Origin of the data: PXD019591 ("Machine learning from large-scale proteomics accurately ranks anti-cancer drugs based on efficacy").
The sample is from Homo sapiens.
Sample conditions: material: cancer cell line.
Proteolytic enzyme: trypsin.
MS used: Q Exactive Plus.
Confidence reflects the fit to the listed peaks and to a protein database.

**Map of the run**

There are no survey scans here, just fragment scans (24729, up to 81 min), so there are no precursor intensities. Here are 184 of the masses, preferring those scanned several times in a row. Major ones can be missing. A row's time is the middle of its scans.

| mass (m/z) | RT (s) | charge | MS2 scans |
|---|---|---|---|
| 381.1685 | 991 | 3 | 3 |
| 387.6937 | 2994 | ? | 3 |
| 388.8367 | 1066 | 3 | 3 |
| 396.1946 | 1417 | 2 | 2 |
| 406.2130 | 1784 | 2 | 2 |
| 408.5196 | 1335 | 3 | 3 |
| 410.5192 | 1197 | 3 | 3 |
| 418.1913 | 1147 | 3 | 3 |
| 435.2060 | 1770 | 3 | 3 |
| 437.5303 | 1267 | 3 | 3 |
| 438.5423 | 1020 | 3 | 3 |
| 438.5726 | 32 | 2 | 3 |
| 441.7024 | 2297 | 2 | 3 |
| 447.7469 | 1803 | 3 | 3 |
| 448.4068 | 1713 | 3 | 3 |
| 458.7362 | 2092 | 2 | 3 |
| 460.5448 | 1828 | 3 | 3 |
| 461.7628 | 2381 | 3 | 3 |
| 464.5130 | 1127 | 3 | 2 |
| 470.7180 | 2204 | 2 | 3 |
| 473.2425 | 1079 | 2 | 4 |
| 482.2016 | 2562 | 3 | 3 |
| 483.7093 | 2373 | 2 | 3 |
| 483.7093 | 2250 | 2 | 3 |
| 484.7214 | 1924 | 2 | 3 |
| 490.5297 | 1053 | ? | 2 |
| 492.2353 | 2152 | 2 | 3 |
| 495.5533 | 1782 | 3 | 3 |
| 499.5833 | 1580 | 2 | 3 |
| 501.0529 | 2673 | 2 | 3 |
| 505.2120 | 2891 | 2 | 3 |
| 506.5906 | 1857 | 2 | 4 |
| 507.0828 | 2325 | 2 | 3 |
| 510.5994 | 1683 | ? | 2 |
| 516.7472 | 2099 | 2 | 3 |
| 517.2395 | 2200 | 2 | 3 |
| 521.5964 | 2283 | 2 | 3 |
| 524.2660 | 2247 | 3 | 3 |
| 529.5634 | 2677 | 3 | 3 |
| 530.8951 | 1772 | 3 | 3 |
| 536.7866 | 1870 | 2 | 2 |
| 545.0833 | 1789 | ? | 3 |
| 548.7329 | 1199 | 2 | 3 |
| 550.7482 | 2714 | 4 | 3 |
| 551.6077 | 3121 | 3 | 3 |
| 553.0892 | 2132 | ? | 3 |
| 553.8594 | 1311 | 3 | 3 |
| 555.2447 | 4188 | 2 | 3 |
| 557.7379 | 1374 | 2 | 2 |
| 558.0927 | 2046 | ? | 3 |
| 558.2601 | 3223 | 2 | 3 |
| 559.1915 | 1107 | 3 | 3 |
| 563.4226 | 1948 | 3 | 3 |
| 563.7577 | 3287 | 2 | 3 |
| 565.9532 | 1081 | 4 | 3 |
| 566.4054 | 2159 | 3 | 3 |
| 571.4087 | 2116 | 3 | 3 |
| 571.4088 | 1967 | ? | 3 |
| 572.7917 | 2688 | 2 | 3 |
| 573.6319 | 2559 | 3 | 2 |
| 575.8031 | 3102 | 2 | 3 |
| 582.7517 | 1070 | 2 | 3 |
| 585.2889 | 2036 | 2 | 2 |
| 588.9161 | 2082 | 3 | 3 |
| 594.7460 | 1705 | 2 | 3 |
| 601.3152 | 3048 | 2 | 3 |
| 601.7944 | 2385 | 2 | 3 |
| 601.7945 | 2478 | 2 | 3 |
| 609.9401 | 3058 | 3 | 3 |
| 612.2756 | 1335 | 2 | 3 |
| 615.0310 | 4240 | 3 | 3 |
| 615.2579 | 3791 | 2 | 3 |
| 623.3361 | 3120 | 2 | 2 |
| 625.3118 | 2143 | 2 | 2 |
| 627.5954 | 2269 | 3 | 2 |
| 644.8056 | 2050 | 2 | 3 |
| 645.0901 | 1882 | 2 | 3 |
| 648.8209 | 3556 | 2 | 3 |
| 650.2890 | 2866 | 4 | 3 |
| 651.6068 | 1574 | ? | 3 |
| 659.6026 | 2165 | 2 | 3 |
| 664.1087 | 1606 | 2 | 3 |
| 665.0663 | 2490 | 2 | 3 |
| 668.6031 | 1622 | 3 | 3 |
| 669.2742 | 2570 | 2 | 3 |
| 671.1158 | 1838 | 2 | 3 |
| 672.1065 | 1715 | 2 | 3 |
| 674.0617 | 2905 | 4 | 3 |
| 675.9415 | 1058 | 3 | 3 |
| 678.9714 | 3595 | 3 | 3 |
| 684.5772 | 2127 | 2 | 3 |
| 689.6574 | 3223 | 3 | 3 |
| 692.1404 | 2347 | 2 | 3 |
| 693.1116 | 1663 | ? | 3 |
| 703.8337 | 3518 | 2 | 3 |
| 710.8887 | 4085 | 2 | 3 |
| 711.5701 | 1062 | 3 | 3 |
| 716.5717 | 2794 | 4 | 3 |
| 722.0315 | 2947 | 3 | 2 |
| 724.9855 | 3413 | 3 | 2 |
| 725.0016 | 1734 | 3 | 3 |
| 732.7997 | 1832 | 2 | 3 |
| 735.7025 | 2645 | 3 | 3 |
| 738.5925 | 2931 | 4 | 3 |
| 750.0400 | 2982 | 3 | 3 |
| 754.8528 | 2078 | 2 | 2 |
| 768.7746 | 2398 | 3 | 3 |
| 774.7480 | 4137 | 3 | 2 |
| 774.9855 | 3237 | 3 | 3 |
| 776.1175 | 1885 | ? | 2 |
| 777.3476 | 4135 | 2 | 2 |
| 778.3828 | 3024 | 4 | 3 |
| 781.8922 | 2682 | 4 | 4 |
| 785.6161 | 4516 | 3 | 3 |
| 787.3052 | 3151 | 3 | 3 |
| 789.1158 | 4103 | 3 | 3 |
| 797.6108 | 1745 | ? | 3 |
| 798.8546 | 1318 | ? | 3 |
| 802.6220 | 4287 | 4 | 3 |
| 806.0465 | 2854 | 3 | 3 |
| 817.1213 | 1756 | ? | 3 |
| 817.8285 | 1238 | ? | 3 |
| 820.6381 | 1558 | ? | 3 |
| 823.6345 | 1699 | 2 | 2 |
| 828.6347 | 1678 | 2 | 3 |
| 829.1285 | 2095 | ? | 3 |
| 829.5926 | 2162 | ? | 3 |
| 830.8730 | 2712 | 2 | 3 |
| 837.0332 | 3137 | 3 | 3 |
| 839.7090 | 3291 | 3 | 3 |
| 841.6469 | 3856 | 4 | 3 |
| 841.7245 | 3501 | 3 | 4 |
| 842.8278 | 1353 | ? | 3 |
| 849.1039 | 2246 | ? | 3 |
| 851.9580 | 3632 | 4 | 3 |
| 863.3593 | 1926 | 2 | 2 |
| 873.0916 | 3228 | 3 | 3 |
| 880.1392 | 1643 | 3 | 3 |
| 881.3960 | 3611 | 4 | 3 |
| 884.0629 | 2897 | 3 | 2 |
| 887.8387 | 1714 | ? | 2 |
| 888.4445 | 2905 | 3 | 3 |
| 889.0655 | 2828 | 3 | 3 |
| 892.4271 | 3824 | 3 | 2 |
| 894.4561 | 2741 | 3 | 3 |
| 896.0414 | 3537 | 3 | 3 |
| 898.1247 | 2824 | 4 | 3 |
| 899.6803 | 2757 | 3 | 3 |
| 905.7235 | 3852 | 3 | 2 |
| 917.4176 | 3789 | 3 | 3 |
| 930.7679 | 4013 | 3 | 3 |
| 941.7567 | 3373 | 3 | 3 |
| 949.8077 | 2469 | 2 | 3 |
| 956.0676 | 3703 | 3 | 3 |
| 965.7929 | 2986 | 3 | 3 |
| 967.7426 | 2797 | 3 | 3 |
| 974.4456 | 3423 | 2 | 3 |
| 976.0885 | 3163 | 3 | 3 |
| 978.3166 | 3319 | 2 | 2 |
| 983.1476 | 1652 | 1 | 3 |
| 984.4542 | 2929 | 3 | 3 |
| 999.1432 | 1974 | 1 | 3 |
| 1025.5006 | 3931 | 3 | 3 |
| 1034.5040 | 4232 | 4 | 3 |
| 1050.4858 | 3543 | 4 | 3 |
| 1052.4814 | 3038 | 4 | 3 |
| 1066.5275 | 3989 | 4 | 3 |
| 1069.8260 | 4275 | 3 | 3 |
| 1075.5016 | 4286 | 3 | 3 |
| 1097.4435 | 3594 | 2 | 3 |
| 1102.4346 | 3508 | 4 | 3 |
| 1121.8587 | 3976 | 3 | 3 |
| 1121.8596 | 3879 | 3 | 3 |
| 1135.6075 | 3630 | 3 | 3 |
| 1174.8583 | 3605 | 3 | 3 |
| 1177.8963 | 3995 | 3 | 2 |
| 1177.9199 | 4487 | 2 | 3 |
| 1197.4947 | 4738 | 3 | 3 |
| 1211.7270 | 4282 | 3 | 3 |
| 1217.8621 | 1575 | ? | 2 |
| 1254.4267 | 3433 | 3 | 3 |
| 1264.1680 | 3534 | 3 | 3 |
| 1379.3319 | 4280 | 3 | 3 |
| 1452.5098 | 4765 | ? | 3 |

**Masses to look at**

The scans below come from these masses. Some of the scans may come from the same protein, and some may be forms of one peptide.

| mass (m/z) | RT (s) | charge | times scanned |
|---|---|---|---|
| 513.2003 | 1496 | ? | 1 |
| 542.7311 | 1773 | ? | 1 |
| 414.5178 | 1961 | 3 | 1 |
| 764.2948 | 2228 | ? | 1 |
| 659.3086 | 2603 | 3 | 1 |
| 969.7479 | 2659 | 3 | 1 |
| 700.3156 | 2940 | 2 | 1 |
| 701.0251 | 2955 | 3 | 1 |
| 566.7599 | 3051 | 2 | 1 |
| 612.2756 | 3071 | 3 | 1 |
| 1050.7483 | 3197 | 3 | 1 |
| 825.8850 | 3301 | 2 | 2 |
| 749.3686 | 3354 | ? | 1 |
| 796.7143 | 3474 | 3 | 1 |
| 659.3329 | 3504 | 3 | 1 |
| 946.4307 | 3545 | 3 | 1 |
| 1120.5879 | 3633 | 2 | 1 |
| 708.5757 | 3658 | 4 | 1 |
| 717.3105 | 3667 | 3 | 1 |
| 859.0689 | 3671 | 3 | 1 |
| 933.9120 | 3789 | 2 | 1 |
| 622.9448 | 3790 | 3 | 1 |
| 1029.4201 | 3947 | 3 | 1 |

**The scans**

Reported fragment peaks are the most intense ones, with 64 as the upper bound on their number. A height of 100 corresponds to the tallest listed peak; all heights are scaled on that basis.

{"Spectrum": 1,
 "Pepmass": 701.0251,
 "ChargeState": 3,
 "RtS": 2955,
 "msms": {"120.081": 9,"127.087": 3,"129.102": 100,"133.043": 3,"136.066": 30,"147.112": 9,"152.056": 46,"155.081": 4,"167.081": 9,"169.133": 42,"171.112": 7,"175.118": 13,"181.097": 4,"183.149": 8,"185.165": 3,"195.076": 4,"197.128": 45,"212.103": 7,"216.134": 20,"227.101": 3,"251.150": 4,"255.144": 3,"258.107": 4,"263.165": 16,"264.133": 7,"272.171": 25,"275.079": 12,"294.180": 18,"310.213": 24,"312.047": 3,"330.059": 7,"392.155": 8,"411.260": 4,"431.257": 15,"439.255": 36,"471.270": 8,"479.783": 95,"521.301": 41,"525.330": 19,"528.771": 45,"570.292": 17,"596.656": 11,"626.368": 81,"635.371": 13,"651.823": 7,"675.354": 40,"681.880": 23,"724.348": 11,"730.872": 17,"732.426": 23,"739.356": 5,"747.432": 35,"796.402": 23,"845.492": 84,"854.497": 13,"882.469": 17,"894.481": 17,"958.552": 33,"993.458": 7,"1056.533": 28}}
Interpretation: SKPVLEPLT(+79.97)PPLGS(+79.97)PRPR
Reliability: very strong
Source protein: Pleckstrin homology domain-containing family G member 2 (PLEKHG2, Q9H7P9)
Ion assignments: 175.12 is y1, 216.13 is b2, 255.14 is y2-NH3, 263.17 is y4++, 272.17 is y2, 310.21 is int. PVL, 392.16 is int. PLT(+79.97), 431.26 is y8-H3PO4++, 439.26 is int. PVLE, 479.78 is y9-H3PO4++, 528.77 is y9++, 570.29 is y10-H3PO4++, 675.35 is y12-H3PO4++, 724.35 is y12++, 894.48 is y16-H3PO4++, 958.55 is y9-H3PO4, 1056.53 is y9

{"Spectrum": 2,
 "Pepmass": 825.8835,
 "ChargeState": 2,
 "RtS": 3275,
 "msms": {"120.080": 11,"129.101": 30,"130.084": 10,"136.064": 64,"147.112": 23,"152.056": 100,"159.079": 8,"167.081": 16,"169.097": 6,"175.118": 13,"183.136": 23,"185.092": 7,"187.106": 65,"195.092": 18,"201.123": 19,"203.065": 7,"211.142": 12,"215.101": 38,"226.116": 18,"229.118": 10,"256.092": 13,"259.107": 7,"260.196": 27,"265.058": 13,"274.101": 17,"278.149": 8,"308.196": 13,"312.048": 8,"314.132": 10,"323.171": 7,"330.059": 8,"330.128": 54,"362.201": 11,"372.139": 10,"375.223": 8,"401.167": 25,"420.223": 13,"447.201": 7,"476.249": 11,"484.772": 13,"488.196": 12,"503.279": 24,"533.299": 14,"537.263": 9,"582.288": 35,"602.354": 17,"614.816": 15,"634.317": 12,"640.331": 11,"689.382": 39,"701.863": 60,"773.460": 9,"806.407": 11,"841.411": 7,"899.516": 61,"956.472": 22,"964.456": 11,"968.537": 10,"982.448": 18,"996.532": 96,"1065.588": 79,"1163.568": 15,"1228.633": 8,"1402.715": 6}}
Interpretation: DVDASPS(+79.97)PLSVQDLK
Reliability: very strong
Source protein: SURP and G-patch domain-containing protein 1 (SUGP1, Q8IWZ8)
Ion assignments: 129.10 is y1-H2O, 130.08 is y1-NH3, 147.11 is y1, 167.08 is int. SP-H2O, 185.09 is int. SP, 187.11 is a2, 201.12 is int. LS, 211.14 is int. PL, 215.10 is b2, 229.12 is int. DL, 256.09 is int. DAS-H2O, 260.20 is y2, 265.06 is int. PS(+79.97), 274.10 is int. DAS, 330.13 is b3, 375.22 is y3, 401.17 is b4, 484.77 is y9-H3PO4++, 488.20 is b5, 503.28 is y4, 533.30 is y10-H3PO4++, 582.29 is y10++, 602.35 is y5, 640.33 is int. PLSVQD, 689.38 is y6, 899.52 is y8, 968.54 is y9-H3PO4, 1065.59 is y10-H3PO4, 1163.57 is y10

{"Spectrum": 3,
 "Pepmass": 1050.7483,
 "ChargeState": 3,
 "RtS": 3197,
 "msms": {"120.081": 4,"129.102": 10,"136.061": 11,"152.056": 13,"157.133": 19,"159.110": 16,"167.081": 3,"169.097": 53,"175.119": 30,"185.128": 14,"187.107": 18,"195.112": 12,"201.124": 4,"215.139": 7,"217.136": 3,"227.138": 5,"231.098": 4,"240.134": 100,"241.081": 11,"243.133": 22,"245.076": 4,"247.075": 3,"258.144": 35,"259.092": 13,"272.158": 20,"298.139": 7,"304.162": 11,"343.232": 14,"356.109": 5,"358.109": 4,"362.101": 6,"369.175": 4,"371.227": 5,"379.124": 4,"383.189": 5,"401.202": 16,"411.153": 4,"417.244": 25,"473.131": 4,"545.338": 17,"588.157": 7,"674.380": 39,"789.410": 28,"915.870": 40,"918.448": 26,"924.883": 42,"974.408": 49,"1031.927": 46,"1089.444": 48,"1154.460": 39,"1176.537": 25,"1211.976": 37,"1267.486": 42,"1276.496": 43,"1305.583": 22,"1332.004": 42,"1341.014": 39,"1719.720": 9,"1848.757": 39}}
Interpretation: VSALEEDMDDVESS(+79.97)EEEEEEDEKLER
Reliability: weak
Runners-up: VSALEEDMDDVES(+79.97)SEEEEEEDEKLER, weak
The peaks do not settle the modification site.
Source protein: Pre-mRNA-splicing factor 38A (PRPF38A, Q8NAV1)
Ion assignments for the first candidate: 157.13 is int. AL-CO, 159.11 is a2, 169.10 is b2-H2O, 175.12 is y1, 185.13 is int. AL, 187.11 is b2, 215.14 is int. LE-CO, 231.10 is int. EE-CO, 240.13 is b3-H2O, 241.08 is int. EE-H2O, 243.13 is int. LE, 245.08 is int. ED, 247.08 is int. DM, 258.14 is b3, 259.09 is int. EE, 272.16 is int. SAL, 304.16 is y2, 343.23 is a4, 362.10 is int. DMD, 371.23 is b4, 401.20 is int. SALE, 417.24 is y3, 545.34 is y4, 674.38 is y5, 789.41 is y6, 918.45 is y7, 924.88 is y15-H3PO4++, 974.41 is y16-H3PO4++, 1031.93 is y17-H3PO4++, 1089.44 is y18-H3PO4++, 1176.54 is y9, 1305.58 is y10, 1719.72 is y14-H3PO4, 1848.76 is y15-H3PO4

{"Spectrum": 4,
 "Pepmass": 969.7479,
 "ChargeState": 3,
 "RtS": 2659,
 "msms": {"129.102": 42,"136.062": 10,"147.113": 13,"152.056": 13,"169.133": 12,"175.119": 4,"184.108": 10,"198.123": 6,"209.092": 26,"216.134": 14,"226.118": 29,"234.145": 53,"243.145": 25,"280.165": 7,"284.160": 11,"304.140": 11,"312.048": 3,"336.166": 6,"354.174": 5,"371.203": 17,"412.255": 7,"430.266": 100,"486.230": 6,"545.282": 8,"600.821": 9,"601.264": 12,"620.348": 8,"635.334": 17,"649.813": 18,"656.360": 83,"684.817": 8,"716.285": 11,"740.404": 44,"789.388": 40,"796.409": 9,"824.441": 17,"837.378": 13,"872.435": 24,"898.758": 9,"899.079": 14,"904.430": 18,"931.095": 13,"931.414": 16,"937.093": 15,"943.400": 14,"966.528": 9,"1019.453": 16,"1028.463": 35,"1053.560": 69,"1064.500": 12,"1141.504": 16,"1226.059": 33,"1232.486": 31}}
Interpretation: NKQDDDLNC(+57.02)EPLS(+79.97)PHNIT(+79.97)PEPVSK
Reliability: very strong
Source protein: Activating transcription factor 7-interacting protein 1 (ATF7IP, Q6VMQ6)
Ion assignments: 129.10 is y1-H2O, 147.11 is y1, 216.13 is y2-H2O, 226.12 is b2-NH3, 234.15 is y2, 243.15 is b2, 284.16 is int. PVS, 354.17 is b3-NH3, 371.20 is b3, 412.26 is y4-H2O, 430.27 is y4, 486.23 is b4, 600.82 is y11-H3PO4++, 601.26 is b5, 649.81 is y11++, 656.36 is y6, 716.29 is b6, 789.39 is y14-H3PO4++, 837.38 is y7, 937.09 is prec-H3PO4+++, 966.53 is y9-H3PO4, 1064.50 is y9, 1232.49 is b10

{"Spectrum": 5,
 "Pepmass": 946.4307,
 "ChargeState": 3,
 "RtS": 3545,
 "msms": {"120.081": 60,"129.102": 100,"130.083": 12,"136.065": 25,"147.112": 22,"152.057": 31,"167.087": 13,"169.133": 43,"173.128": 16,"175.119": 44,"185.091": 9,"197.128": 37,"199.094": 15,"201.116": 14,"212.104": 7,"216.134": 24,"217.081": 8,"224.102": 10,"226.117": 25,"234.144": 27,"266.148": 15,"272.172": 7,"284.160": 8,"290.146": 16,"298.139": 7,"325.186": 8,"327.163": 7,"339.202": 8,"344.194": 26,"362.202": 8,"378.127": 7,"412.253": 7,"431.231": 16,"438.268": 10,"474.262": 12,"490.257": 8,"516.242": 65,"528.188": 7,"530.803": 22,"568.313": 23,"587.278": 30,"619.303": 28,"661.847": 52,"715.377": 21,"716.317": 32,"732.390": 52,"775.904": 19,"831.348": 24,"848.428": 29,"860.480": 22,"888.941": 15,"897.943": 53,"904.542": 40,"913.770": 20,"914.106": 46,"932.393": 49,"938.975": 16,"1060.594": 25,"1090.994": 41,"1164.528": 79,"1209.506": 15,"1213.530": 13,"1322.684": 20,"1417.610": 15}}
Interpretation: KSPVFS(+79.97)DEDSDLDFDISKLEQQSK
Reliability: weak
Runners-up: KSPVFSDEDS(+79.97)DLDFDISKLEQQSK, weak
The peaks do not settle the modification site.
Source protein: U3 small nucleolar ribonucleoprotein protein MPP10 (MPHOSPH10, O00566)
Ion assignments for the first candidate: 120.08 is immonium F, 129.10 is y1-H2O, 147.11 is y1, 216.13 is b2, 234.14 is y2, 266.15 is int. SPV-H2O, 284.16 is int. SPV, 344.19 is y3-H2O, 362.20 is y3, 378.13 is int. DFD, 412.25 is b4, 431.23 is int. SPVF, 474.26 is y8++, 490.26 is y4, 530.80 is y9++, 619.30 is y5, 661.85 is y11++, 732.39 is y6, 775.90 is y13++, 860.48 is y7, 913.77 is prec-H3PO4+++, 914.11 is prec-H3PO4+++ isotope, 1060.59 is y9, 1090.99 is y19-H3PO4++, 1164.53 is y20-H3PO4++, 1213.53 is y20++, 1322.68 is y11, 1417.61 is b13-H3PO4

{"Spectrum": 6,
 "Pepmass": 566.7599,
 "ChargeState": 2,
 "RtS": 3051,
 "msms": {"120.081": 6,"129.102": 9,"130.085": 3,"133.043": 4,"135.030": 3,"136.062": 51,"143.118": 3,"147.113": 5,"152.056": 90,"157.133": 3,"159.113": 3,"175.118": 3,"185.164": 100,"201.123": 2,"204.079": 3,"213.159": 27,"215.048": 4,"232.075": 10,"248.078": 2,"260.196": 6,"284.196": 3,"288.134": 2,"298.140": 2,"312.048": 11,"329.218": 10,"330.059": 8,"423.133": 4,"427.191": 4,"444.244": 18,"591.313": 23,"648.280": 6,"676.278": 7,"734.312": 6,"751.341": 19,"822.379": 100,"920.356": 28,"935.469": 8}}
Interpretation: VIAC(+57.02)FDS(+79.97)LK
Reliability: very strong
Source protein: Muscleblind-like protein 1 (MBNL1, Q9NR56) (or a close relative)
Ion assignments: 120.08 is immonium F, 129.10 is y1-H2O, 130.09 is y1-NH3, 133.04 is immonium C(cam), 147.11 is y1, 185.16 is a2, 204.08 is int. AC(+57.02)-CO, 213.16 is b2, 232.08 is int. AC(+57.02), 260.20 is y2, 284.20 is b3, 329.22 is y3-H3PO4, 423.13 is int. C(+57.02)FD, 427.19 is y3, 444.24 is y4-H3PO4, 591.31 is y5-H3PO4, 751.34 is y6-H3PO4, 822.38 is y7-H3PO4, 920.36 is y7, 935.47 is y8-H3PO4

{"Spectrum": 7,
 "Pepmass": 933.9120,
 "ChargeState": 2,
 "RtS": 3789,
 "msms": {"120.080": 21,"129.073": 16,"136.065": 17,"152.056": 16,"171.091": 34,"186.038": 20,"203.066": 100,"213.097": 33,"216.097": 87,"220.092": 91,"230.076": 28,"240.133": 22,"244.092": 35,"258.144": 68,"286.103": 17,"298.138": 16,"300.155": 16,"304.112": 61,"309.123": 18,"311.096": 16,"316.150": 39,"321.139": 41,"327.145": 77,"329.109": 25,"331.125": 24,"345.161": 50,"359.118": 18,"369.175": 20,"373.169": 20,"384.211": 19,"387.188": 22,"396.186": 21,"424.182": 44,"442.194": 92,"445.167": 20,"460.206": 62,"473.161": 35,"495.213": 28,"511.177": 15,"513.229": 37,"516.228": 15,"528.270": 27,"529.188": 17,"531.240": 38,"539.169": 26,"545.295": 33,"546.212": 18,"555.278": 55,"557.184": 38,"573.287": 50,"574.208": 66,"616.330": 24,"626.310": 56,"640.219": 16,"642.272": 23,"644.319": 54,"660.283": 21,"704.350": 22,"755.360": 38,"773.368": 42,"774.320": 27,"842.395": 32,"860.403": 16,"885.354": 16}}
Interpretation: SGLSDLAESLTNDNETNS
Reliability: strong
Source protein: THO complex subunit 1 (THOC1, Q96FV9)
Ion assignments: 203.07 is y2-NH3, 216.10 is int. TN, 220.09 is y2, 230.08 is int. ND, 240.13 is b3-H2O, 244.09 is int. NE, 258.14 is b3, 298.14 is int. LSD-H2O, 300.16 is int. DLA, 304.11 is y3-NH3, 316.15 is int. LSD, 321.14 is y3, 331.13 is int. TND, 359.12 is int. DNE, 373.17 is int. GLSD, 387.19 is int. SDLA, 442.19 is b5-H2O, 445.17 is int. TNDN, 460.21 is b5, 473.16 is int. NDNE, 545.30 is a6, 546.21 is y5-H2O, 555.28 is b6-H2O, 573.29 is b6, 616.33 is a7, 626.31 is b7-H2O, 644.32 is b7, 755.36 is b8-H2O, 773.37 is b8, 842.40 is b9-H2O, 860.40 is b9

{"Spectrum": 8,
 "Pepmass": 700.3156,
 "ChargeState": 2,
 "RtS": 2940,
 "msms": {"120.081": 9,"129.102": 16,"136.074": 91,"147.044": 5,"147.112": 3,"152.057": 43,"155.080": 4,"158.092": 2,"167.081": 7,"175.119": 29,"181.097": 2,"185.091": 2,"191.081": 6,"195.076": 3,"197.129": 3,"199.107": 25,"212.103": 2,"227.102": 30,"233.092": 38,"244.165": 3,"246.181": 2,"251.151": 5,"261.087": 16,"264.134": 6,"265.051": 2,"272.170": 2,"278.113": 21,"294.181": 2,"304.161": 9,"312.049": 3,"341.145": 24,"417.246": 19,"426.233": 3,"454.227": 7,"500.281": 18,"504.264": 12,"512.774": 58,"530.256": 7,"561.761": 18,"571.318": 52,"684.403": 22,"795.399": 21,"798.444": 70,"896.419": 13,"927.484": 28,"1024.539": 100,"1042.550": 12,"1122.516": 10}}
Interpretation: YNPENLAT(+79.97)LER
Reliability: very strong
Source protein: Eukaryotic translation initiation factor 3 subunit K (EIF3K, Q9UBQ5)
Ion assignments: 136.07 is immonium Y, 158.09 is y1-NH3, 175.12 is y1, 199.11 is int. PE-CO, 212.10 is int. NP, 227.10 is int. PE, 261.09 is b2-NH3, 278.11 is b2, 304.16 is y2, 341.15 is int. NPE, 417.25 is y3, 454.23 is int. PENL, 500.28 is y4-H3PO4, 512.77 is y9-H3PO4++, 561.76 is y9++, 571.32 is y5-H3PO4, 684.40 is y6-H3PO4, 798.44 is y7-H3PO4, 896.42 is y7, 927.48 is y8-H3PO4, 1024.54 is y9-H3PO4, 1122.52 is y9

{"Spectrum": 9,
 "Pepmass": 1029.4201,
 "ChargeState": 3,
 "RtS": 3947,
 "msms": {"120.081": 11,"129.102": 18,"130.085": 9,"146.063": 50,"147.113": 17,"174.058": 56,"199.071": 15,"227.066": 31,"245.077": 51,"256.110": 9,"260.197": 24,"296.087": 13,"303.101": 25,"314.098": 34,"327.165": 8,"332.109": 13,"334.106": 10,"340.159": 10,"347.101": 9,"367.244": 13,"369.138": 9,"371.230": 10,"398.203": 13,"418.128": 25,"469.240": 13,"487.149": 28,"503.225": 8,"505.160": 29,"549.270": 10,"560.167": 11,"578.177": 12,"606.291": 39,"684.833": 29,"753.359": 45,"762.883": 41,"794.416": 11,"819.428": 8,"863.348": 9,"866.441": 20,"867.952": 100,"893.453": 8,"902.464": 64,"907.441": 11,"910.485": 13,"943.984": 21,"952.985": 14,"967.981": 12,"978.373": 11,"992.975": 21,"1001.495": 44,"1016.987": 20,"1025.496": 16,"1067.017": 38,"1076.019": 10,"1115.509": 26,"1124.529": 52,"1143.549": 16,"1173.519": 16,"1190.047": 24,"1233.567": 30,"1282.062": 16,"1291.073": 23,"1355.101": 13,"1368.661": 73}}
Interpretation: unknown

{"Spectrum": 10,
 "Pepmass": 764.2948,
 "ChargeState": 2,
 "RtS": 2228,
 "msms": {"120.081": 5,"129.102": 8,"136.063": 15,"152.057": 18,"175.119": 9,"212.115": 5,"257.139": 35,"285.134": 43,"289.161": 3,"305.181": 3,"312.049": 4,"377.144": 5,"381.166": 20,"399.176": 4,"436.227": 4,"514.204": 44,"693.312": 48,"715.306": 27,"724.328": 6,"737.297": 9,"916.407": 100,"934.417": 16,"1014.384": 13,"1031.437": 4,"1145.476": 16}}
Interpretation: HFNDPGS(+79.97)PC(+57.02)FNR
Reliability: very strong
Source protein: E3 ubiquitin-protein ligase RNF14 (RNF14, Q9UBS8)
Ion assignments: 120.08 is immonium F, 175.12 is y1, 257.14 is a2, 285.13 is b2, 289.16 is y2, 377.14 is int. FND, 381.17 is b3-H2O, 399.18 is b3, 436.23 is y3, 514.20 is b4, 693.31 is y5, 715.31 is prec-H3PO4++, 737.30 is b7-H3PO4, 916.41 is y8-H3PO4, 1014.38 is y8, 1031.44 is y9-H3PO4, 1145.48 is y10-H3PO4

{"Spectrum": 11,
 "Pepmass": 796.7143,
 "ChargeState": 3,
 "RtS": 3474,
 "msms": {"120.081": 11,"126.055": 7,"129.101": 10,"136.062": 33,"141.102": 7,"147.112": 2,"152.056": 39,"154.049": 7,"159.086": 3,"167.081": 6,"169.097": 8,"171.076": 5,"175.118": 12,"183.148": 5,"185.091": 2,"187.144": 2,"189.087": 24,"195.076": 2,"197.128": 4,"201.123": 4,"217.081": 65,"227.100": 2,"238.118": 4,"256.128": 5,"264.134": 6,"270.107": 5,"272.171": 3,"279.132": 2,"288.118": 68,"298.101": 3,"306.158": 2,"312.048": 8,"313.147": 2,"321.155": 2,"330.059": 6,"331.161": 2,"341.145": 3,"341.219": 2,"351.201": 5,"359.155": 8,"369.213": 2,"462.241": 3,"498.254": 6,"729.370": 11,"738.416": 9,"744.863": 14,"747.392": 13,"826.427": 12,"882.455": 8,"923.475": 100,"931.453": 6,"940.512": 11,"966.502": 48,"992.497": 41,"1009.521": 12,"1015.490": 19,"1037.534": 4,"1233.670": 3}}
Interpretation: SEAAPASLEGGSLKS(+79.97)PPPFFYR
Reliability: strong
Source protein: Protein phosphatase Slingshot homolog 1 (SSH1, Q8WYL5)
Ion assignments: 120.08 is immonium F, 141.10 is int. AP-CO, 169.10 is int. AP, 175.12 is y1, 189.09 is a2, 201.12 is int. SL, 217.08 is b2, 238.12 is int. PAS-H2O, 256.13 is int. PAS, 270.11 is b3-H2O, 288.12 is b3, 321.16 is y2-NH3, 331.16 is a4, 341.15 is b4-H2O, 359.16 is b4, 369.21 is int. PASL, 462.24 is y7++, 498.25 is int. PASLE, 729.37 is y5, 826.43 is y6, 882.46 is y16-H3PO4++, 923.48 is y7, 931.45 is y16++, 966.50 is y18-H3PO4++, 992.50 is y8-H3PO4, 1015.49 is y18++, 1037.53 is y20-H3PO4++, 1233.67 is y10-H3PO4

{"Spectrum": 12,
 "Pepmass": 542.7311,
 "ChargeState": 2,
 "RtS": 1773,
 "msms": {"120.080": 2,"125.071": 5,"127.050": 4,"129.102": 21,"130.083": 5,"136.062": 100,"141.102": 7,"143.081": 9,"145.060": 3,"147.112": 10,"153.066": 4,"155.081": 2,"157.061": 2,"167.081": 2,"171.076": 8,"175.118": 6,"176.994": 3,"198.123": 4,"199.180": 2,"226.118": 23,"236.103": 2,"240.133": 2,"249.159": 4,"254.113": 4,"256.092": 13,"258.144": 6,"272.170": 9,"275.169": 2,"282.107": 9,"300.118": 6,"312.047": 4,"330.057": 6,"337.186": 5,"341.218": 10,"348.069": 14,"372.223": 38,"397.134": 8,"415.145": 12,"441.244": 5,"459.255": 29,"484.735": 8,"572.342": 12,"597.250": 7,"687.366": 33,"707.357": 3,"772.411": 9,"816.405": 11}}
Interpretation: S(+79.97)TEDLSPQK
Reliability: weak
Runners-up: ST(+79.97)EDLSPQK, weak
The peaks do not settle the modification site.
Source protein: Erbin (ERBIN, Q96RT1)
Ion assignments for the first candidate: 129.10 is y1-H2O, 147.11 is y1, 171.08 is b2-H3PO4, 258.14 is y2-NH3, 275.17 is y2, 300.12 is b3-H3PO4, 372.22 is y3, 415.15 is b4-H3PO4, 441.24 is y4-H2O, 459.26 is y4, 572.34 is y5, 687.37 is y6, 816.41 is y7

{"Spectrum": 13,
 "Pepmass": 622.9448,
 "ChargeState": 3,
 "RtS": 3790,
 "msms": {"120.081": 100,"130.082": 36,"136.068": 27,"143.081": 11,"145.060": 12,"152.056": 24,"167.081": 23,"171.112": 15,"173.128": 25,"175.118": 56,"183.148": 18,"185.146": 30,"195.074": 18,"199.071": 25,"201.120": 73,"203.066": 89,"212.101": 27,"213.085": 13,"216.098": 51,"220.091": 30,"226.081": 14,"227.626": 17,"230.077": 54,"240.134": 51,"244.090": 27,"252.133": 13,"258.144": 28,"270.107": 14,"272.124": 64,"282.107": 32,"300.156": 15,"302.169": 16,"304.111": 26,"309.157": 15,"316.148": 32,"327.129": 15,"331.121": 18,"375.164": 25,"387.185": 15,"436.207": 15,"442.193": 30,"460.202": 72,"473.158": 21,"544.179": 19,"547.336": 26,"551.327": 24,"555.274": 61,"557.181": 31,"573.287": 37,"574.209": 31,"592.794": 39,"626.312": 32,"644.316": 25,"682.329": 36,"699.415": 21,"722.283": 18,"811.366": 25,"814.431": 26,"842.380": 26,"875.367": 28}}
Same neutral mass as scan 7, in a different charge state and at about the same time. The peaks in common include scan 7's b3, b5, b6, b7 and y2.
Interpretation: SGLSDLAESLTNDNETNS
Reliability: strong
Source protein: THO complex subunit 1 (THOC1, Q96FV9)
Ion assignments: 145.06 is b2, 203.07 is y2-NH3, 220.09 is y2, 240.13 is b3-H2O, 258.14 is b3, 300.16 is int. DLA, 302.17 is int. SLT, 304.11 is y3-NH3, 316.15 is int. LSD, 331.12 is int. TND, 387.19 is int. SDLA, 442.19 is b5-H2O, 460.20 is b5, 473.16 is int. NDNE, 555.27 is b6-H2O, 573.29 is b6, 626.31 is b7-H2O, 644.32 is b7, 842.38 is b9-H2O

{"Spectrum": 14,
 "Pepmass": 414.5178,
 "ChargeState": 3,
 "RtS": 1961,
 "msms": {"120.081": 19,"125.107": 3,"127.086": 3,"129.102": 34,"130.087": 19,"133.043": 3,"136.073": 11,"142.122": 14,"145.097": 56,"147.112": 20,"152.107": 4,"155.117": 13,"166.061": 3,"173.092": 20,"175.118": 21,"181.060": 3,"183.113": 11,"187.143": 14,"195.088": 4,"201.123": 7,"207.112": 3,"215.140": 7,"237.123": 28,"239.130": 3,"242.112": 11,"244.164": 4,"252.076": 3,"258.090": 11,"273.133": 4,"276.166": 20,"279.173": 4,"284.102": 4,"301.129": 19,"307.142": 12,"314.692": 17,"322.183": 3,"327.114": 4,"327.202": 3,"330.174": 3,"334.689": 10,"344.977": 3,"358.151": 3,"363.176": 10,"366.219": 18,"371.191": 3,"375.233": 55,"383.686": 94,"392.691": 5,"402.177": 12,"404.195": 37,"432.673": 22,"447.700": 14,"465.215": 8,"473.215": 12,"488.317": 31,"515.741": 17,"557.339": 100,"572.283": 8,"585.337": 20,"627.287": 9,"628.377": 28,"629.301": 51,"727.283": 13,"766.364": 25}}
Interpretation: LTYHGVS(+79.97)PC(+57.02)K
Reliability: very strong
Source protein: E3 ubiquitin-protein ligase RNF14 (RNF14, Q9UBS8)
Ion assignments: 129.10 is y1-H2O, 130.09 is y1-NH3, 133.04 is immonium C(cam), 136.07 is immonium Y, 147.11 is y1, 187.14 is a2, 215.14 is b2, 307.14 is y2, 358.15 is int. YHG, 383.69 is y7-H3PO4++, 402.18 is int. TYH, 404.20 is y3, 432.67 is y7++, 465.22 is y8-H3PO4++, 473.22 is y4-H3PO4, 515.74 is y9-H3PO4++, 572.28 is b5, 629.30 is y6-H3PO4, 727.28 is y6, 766.36 is y7-H3PO4

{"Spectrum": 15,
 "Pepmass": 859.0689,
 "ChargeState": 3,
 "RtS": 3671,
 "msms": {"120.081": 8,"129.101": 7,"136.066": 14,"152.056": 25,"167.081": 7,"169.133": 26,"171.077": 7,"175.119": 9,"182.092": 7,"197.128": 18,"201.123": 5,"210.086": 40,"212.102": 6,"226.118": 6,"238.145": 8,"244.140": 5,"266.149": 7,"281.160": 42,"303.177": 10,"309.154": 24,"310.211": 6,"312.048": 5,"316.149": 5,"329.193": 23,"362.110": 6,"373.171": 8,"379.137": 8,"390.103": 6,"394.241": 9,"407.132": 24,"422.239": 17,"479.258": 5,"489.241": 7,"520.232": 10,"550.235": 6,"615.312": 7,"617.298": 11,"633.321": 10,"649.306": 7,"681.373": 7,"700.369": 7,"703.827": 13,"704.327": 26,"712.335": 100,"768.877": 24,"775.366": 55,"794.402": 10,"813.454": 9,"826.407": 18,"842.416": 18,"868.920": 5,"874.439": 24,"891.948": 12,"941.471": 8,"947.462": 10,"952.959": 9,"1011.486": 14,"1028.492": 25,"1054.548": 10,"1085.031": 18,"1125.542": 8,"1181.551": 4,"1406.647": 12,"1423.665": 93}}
Interpretation: no reliable match

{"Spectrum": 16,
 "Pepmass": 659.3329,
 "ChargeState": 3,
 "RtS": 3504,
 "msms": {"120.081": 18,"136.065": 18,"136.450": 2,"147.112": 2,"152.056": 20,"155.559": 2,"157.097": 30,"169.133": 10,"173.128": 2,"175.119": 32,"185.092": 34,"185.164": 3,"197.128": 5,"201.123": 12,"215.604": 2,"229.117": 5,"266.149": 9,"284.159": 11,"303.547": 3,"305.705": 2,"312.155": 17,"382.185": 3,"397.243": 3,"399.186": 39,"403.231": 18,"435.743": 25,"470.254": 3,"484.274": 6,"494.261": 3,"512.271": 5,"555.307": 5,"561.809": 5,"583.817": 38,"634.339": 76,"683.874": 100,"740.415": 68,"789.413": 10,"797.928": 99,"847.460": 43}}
Interpretation: SPVDIVTGGIS(+79.97)PVRDLDR
Reliability: very strong
Source protein: Lipopolysaccharide-responsive and beige-like anchor protein (LRBA, P50851)
Ion assignments: 157.10 is a2, 169.13 is int. PV-CO, 173.13 is int. VT-CO, 175.12 is y1, 185.09 is b2, 197.13 is int. PV, 201.12 is int. VT, 229.12 is int. DI, 266.15 is b3-H2O, 284.16 is b3, 312.16 is int. PVD, 399.19 is b4, 403.23 is y3, 435.74 is y7++, 470.25 is y8-H3PO4++, 484.27 is a5, 494.26 is b5-H2O, 512.27 is b5, 555.31 is y10-H3PO4++, 583.82 is y11-H3PO4++, 634.34 is y12-H3PO4++, 683.87 is y13-H3PO4++, 740.42 is y14-H3PO4++, 789.41 is y14++, 797.93 is y15-H3PO4++, 847.46 is y16-H3PO4++

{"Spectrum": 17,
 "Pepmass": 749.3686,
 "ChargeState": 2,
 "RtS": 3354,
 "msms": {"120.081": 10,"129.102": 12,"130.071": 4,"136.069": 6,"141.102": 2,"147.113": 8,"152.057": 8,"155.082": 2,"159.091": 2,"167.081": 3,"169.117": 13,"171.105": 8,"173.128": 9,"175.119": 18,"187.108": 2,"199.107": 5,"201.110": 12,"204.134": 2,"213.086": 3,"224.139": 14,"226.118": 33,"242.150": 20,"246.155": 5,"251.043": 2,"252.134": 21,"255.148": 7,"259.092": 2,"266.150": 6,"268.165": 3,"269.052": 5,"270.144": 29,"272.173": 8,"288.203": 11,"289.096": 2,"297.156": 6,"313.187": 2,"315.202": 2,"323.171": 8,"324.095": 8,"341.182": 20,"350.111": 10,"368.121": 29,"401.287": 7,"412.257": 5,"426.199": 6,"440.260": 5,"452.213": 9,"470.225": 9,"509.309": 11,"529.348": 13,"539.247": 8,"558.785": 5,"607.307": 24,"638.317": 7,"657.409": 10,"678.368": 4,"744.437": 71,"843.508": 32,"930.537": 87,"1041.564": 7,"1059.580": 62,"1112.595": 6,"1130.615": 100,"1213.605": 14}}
Interpretation: S(+79.97)TVAESVSQQILR
Reliability: moderate
Runners-up: ST(+79.97)VAESVSQQILR, very weak
The peaks do not settle the modification site.
Source protein: Active regulator of SIRT1 (RPS19BP1, Q86WX3)
Ion assignments for the first candidate: 175.12 is y1, 187.11 is int. SV, 242.15 is int. QI, 251.04 is b2-H2O, 269.05 is b2, 270.14 is b3-H3PO4, 288.20 is y2, 341.18 is b4-H3PO4, 350.11 is b3-H2O, 368.12 is b3, 401.29 is y3, 470.23 is b5-H3PO4, 529.35 is y4, 657.41 is y5, 744.44 is y6, 843.51 is y7, 930.54 is y8, 1041.56 is y9-H2O, 1059.58 is y9, 1112.60 is y10-H2O, 1130.62 is y10

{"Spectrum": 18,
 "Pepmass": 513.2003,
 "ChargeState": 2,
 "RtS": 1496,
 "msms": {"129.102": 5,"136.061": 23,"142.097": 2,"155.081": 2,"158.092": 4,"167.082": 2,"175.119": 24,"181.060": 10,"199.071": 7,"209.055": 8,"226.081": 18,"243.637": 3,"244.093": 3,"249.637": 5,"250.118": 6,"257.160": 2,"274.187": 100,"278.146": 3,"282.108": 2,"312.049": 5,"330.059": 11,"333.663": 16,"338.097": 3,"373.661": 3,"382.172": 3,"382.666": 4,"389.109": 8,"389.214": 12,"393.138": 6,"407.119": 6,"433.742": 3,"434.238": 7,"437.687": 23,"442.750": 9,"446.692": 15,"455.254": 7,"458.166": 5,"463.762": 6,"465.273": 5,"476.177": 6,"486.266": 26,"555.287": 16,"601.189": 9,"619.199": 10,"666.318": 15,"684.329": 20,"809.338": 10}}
Interpretation: ENES(+79.97)PDVR
Reliability: very strong
Source protein: THO complex subunit 1 (THOC1, Q96FV9)
Ion assignments: 158.09 is y1-NH3, 175.12 is y1, 226.08 is b2-H2O, 243.64 is y4++, 244.09 is b2, 257.16 is y2-NH3, 274.19 is y2, 278.15 is y5-H3PO4++, 389.21 is y3, 486.27 is y4, 555.29 is y5-H3PO4, 684.33 is y6-H3PO4

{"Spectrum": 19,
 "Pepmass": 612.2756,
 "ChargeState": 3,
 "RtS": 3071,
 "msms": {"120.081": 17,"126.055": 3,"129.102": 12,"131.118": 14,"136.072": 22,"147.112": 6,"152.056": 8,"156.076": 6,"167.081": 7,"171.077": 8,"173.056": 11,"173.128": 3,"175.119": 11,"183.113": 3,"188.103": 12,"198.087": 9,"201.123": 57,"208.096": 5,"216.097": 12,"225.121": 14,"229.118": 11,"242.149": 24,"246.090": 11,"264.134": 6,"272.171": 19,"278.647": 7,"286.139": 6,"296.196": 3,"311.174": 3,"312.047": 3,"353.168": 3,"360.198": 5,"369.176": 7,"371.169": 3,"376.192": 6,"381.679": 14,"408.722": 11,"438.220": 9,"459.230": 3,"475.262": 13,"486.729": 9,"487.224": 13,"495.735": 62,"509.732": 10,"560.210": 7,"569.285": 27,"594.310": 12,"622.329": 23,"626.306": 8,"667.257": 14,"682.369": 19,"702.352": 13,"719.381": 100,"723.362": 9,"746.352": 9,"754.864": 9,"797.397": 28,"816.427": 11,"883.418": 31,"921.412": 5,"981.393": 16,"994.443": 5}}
Interpretation: DLGSHDNLS(+79.97)PPFVNSR
Reliability: strong
Source protein: Transcription factor 4 (TCF4, P15884)
Ion assignments: 120.08 is immonium F, 175.12 is y1, 201.12 is a2, 229.12 is b2, 286.14 is b3, 360.20 is y6++, 376.19 is y3, 408.72 is y7++, 475.26 is y4, 509.73 is b10-H3PO4++, 622.33 is y5, 702.35 is y6-NH3, 719.38 is y6, 754.86 is y14-H3PO4++, 816.43 is y7, 921.41 is b9-H3PO4

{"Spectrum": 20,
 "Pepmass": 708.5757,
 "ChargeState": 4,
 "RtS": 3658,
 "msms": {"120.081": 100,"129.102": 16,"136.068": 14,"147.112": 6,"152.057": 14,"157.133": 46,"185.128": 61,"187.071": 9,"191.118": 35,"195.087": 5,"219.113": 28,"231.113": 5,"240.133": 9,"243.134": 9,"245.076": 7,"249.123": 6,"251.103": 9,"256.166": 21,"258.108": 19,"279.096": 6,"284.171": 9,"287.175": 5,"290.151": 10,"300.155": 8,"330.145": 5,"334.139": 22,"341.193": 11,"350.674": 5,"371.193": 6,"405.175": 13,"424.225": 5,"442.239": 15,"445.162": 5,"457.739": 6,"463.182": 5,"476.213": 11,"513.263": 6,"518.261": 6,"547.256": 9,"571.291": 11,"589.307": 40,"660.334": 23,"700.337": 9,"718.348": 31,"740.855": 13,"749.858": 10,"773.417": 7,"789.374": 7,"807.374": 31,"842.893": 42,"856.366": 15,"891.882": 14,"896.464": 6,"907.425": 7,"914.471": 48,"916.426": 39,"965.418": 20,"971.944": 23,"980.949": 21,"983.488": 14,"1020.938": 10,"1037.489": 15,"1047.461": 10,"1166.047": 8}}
Interpretation: LAAFADALEFADEEKES(+79.97)PVEFTGHK
Reliability: very strong
Source protein: Polynucleotide 5'-hydroxyl-kinase NOL9 (NOL9, Q5SY16)
Ion assignments: 120.08 is immonium F, 129.10 is y1-H2O, 147.11 is y1, 157.13 is a2, 185.13 is b2, 187.07 is int. AD, 191.12 is int. AF-CO, 195.09 is int. GH, 219.11 is int. AF, 231.11 is int. FT-H2O, 243.13 is int. LE, 245.08 is int. DE, 249.12 is int. FT, 256.17 is b3, 258.11 is int. ADA, 284.17 is y2, 290.15 is int. AAF, 300.16 is int. DAL, 334.14 is int. FAD, 341.19 is y3, 350.67 is y6-H2O++, 371.19 is int. ADAL, 405.18 is int. AFAD, 424.23 is y4-H2O, 442.24 is y4, 457.74 is y8++, 463.18 is int. EFAD, 571.29 is b6-H2O, 660.33 is b7, 700.34 is y6-H2O, 718.35 is y6, 749.86 is y13-H3PO4++, 773.42 is b8, 807.37 is y14-H3PO4++, 842.89 is y15-H3PO4++, 856.37 is y14++, 891.88 is y15++, 896.46 is y8-H2O, 914.47 is y8, 916.43 is y16-H3PO4++, 965.42 is y16++, 980.95 is y17-H3PO4++, 983.49 is y9-H3PO4, 1020.94 is y17-H2O++, 1037.49 is y18-H3PO4++, 1166.05 is y21-H3PO4++

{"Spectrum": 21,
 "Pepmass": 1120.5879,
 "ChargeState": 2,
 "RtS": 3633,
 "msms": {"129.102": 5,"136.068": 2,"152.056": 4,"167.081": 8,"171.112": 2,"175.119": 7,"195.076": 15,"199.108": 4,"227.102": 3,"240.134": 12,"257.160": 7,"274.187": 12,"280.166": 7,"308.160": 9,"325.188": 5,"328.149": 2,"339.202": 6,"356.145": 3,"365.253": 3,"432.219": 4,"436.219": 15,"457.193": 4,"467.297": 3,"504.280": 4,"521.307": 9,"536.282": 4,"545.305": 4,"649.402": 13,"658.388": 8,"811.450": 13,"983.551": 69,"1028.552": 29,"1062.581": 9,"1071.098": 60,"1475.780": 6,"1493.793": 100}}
Interpretation: IS(+79.97)PIQKPQGLDPVEILQER
Reliability: strong
Source protein: SWI/SNF-related matrix-associated actin-dependent regulator of chromatin subfamily A member 2 (SMARCA2, P51531)
Ion assignments: 171.11 is int. GL, 175.12 is y1, 257.16 is int. QK, 280.17 is b3-H3PO4, 339.20 is int. PIQ, 432.22 is y3, 467.30 is int. PIQK, 521.31 is b5-H3PO4, 545.31 is y4, 649.40 is b6-H3PO4, 658.39 is y5, 811.45 is y14++, 983.55 is y8, 1475.78 is y13-H2O, 1493.79 is y13

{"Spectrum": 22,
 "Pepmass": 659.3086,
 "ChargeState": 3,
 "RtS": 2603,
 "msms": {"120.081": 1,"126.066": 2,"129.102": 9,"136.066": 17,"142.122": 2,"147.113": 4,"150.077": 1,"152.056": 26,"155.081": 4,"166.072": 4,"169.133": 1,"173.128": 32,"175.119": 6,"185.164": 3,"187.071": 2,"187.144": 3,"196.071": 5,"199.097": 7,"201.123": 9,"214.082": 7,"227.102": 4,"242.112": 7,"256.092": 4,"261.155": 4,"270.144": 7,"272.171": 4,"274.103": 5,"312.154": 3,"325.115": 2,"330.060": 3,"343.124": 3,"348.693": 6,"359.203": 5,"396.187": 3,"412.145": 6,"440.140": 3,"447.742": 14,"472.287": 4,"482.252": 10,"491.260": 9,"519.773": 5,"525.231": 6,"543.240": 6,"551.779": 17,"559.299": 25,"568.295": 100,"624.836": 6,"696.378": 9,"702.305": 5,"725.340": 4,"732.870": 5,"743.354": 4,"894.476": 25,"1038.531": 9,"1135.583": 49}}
Interpretation: SLS(+79.97)SGESLPGSPTHSLSPR
Reliability: moderate
Runners-up: SLSS(+79.97)GESLPGSPTHSLSPR, very weak
The peaks do not settle the modification site.
Source protein: Microtubule-associated serine/threonine-protein kinase 4 (MAST4, O15021)
Ion assignments for the first candidate: 155.08 is int. PG, 173.13 is a2, 175.12 is y1, 187.07 is int. GE, 201.12 is b2, 242.11 is int. PGS, 256.09 is int. SGE-H2O, 270.14 is b3-H3PO4, 272.17 is y2, 274.10 is int. SGE, 348.69 is y6++, 359.20 is y3, 447.74 is y8++, 472.29 is y4, 482.25 is y9-H2O++, 491.26 is y9++, 519.77 is y10++, 543.24 is b6-H3PO4, 568.30 is y11++, 624.84 is y12++, 696.38 is y6, 732.87 is y14++, 743.35 is b8-H3PO4, 894.48 is y8, 1038.53 is y10, 1135.58 is y11

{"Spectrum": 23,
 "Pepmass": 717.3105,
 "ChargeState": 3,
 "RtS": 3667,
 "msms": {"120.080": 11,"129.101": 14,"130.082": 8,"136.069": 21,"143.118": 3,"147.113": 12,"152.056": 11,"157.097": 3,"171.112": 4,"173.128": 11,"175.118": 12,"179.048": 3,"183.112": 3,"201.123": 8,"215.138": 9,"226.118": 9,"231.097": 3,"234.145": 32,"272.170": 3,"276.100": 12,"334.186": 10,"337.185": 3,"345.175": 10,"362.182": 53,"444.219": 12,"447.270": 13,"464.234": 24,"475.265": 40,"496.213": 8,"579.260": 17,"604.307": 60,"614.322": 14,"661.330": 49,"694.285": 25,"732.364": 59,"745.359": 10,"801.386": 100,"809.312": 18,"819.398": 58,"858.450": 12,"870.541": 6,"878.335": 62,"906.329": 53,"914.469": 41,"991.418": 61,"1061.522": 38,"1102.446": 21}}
Interpretation: (-17.03)-QLHLEGASLELS(+79.97)DDDTESK
Reliability: very strong
Source protein: Myosin-10 (MYH10, P35580)
Ion assignments: 129.10 is y1-H2O, 147.11 is y1, 173.13 is int. SL-CO, 183.11 is int. SL-H2O, 201.12 is int. SL, 231.10 is int. TE, 234.15 is y2, 334.19 is a3, 345.18 is y3-H2O, 362.18 is b3, 447.27 is a4, 464.23 is y4, 475.27 is b4, 496.21 is y9-H3PO4++, 579.26 is y5, 604.31 is b5, 661.33 is b6, 694.29 is y6, 732.36 is b7, 801.39 is b8-H2O, 809.31 is y7, 819.40 is b8, 878.34 is y8-H3PO4, 914.47 is b9-H2O, 991.42 is y9-H3PO4, 1061.52 is b10

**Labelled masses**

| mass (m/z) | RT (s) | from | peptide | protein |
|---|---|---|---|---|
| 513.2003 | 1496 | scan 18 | ENES(+79.97)PDVR | THOC1 |
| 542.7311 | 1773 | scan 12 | S(+79.97)TEDLSPQK (site uncertain) | ERBIN |
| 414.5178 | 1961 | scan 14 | LTYHGVS(+79.97)PC(+57.02)K | RNF14 |
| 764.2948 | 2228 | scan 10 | HFNDPGS(+79.97)PC(+57.02)FNR | RNF14 |
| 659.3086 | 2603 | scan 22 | SLS(+79.97)SGESLPGSPTHSLSPR (site uncertain) | MAST4 |
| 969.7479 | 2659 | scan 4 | NKQDDDLNC(+57.02)EPLS(+79.97)PHNIT(+79.97)PEPVSK | ATF7IP |
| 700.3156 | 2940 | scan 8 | YNPENLAT(+79.97)LER | EIF3K |
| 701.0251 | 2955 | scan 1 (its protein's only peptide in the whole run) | SKPVLEPLT(+79.97)PPLGS(+79.97)PRPR | PLEKHG2 (rests on one peptide) |
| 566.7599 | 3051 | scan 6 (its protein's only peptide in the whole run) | VIAC(+57.02)FDS(+79.97)LK | MBNL1 (or a close relative) (rests on one peptide) |
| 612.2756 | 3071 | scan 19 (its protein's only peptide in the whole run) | DLGSHDNLS(+79.97)PPFVNSR | TCF4 (rests on one peptide) |
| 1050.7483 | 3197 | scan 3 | VSALEEDMDDVESS(+79.97)EEEEEEDEKLER (site uncertain) | PRPF38A |
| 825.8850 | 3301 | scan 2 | DVDASPS(+79.97)PLSVQDLK | SUGP1 |
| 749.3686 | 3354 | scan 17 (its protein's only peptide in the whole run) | S(+79.97)TVAESVSQQILR (site uncertain) | RPS19BP1 (rests on one peptide) |
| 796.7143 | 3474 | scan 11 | SEAAPASLEGGSLKS(+79.97)PPPFFYR | SSH1 |
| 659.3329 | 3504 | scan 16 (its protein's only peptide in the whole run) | SPVDIVTGGIS(+79.97)PVRDLDR | LRBA (rests on one peptide) |
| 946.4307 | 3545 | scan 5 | KSPVFS(+79.97)DEDSDLDFDISKLEQQSK (site uncertain) | MPHOSPH10 |
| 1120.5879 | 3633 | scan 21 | IS(+79.97)PIQKPQGLDPVEILQER | SMARCA2 |
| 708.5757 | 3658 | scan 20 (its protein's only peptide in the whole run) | LAAFADALEFADEEKES(+79.97)PVEFTGHK | NOL9 (rests on one peptide) |
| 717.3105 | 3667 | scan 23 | (-17.03)-QLHLEGASLELS(+79.97)DDDTESK | MYH10 |
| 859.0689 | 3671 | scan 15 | unknown | - |
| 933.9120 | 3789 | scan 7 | SGLSDLAESLTNDNETNS | THOC1 |
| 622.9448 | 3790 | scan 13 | SGLSDLAESLTNDNETNS | THOC1 |
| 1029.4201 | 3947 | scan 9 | unknown | - |

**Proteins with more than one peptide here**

- Scans 7, 13 and 18: 2 peptides of THO complex subunit 1 (THOC1, Q96FV9). These scans cover residues 557-564 and 640-657 of its 657 residues.
- Scans 10 and 14: 2 peptides of E3 ubiquitin-protein ligase RNF14 (RNF14, Q9UBS8). These scans cover residues 342-351 and 445-456 of its 474 residues.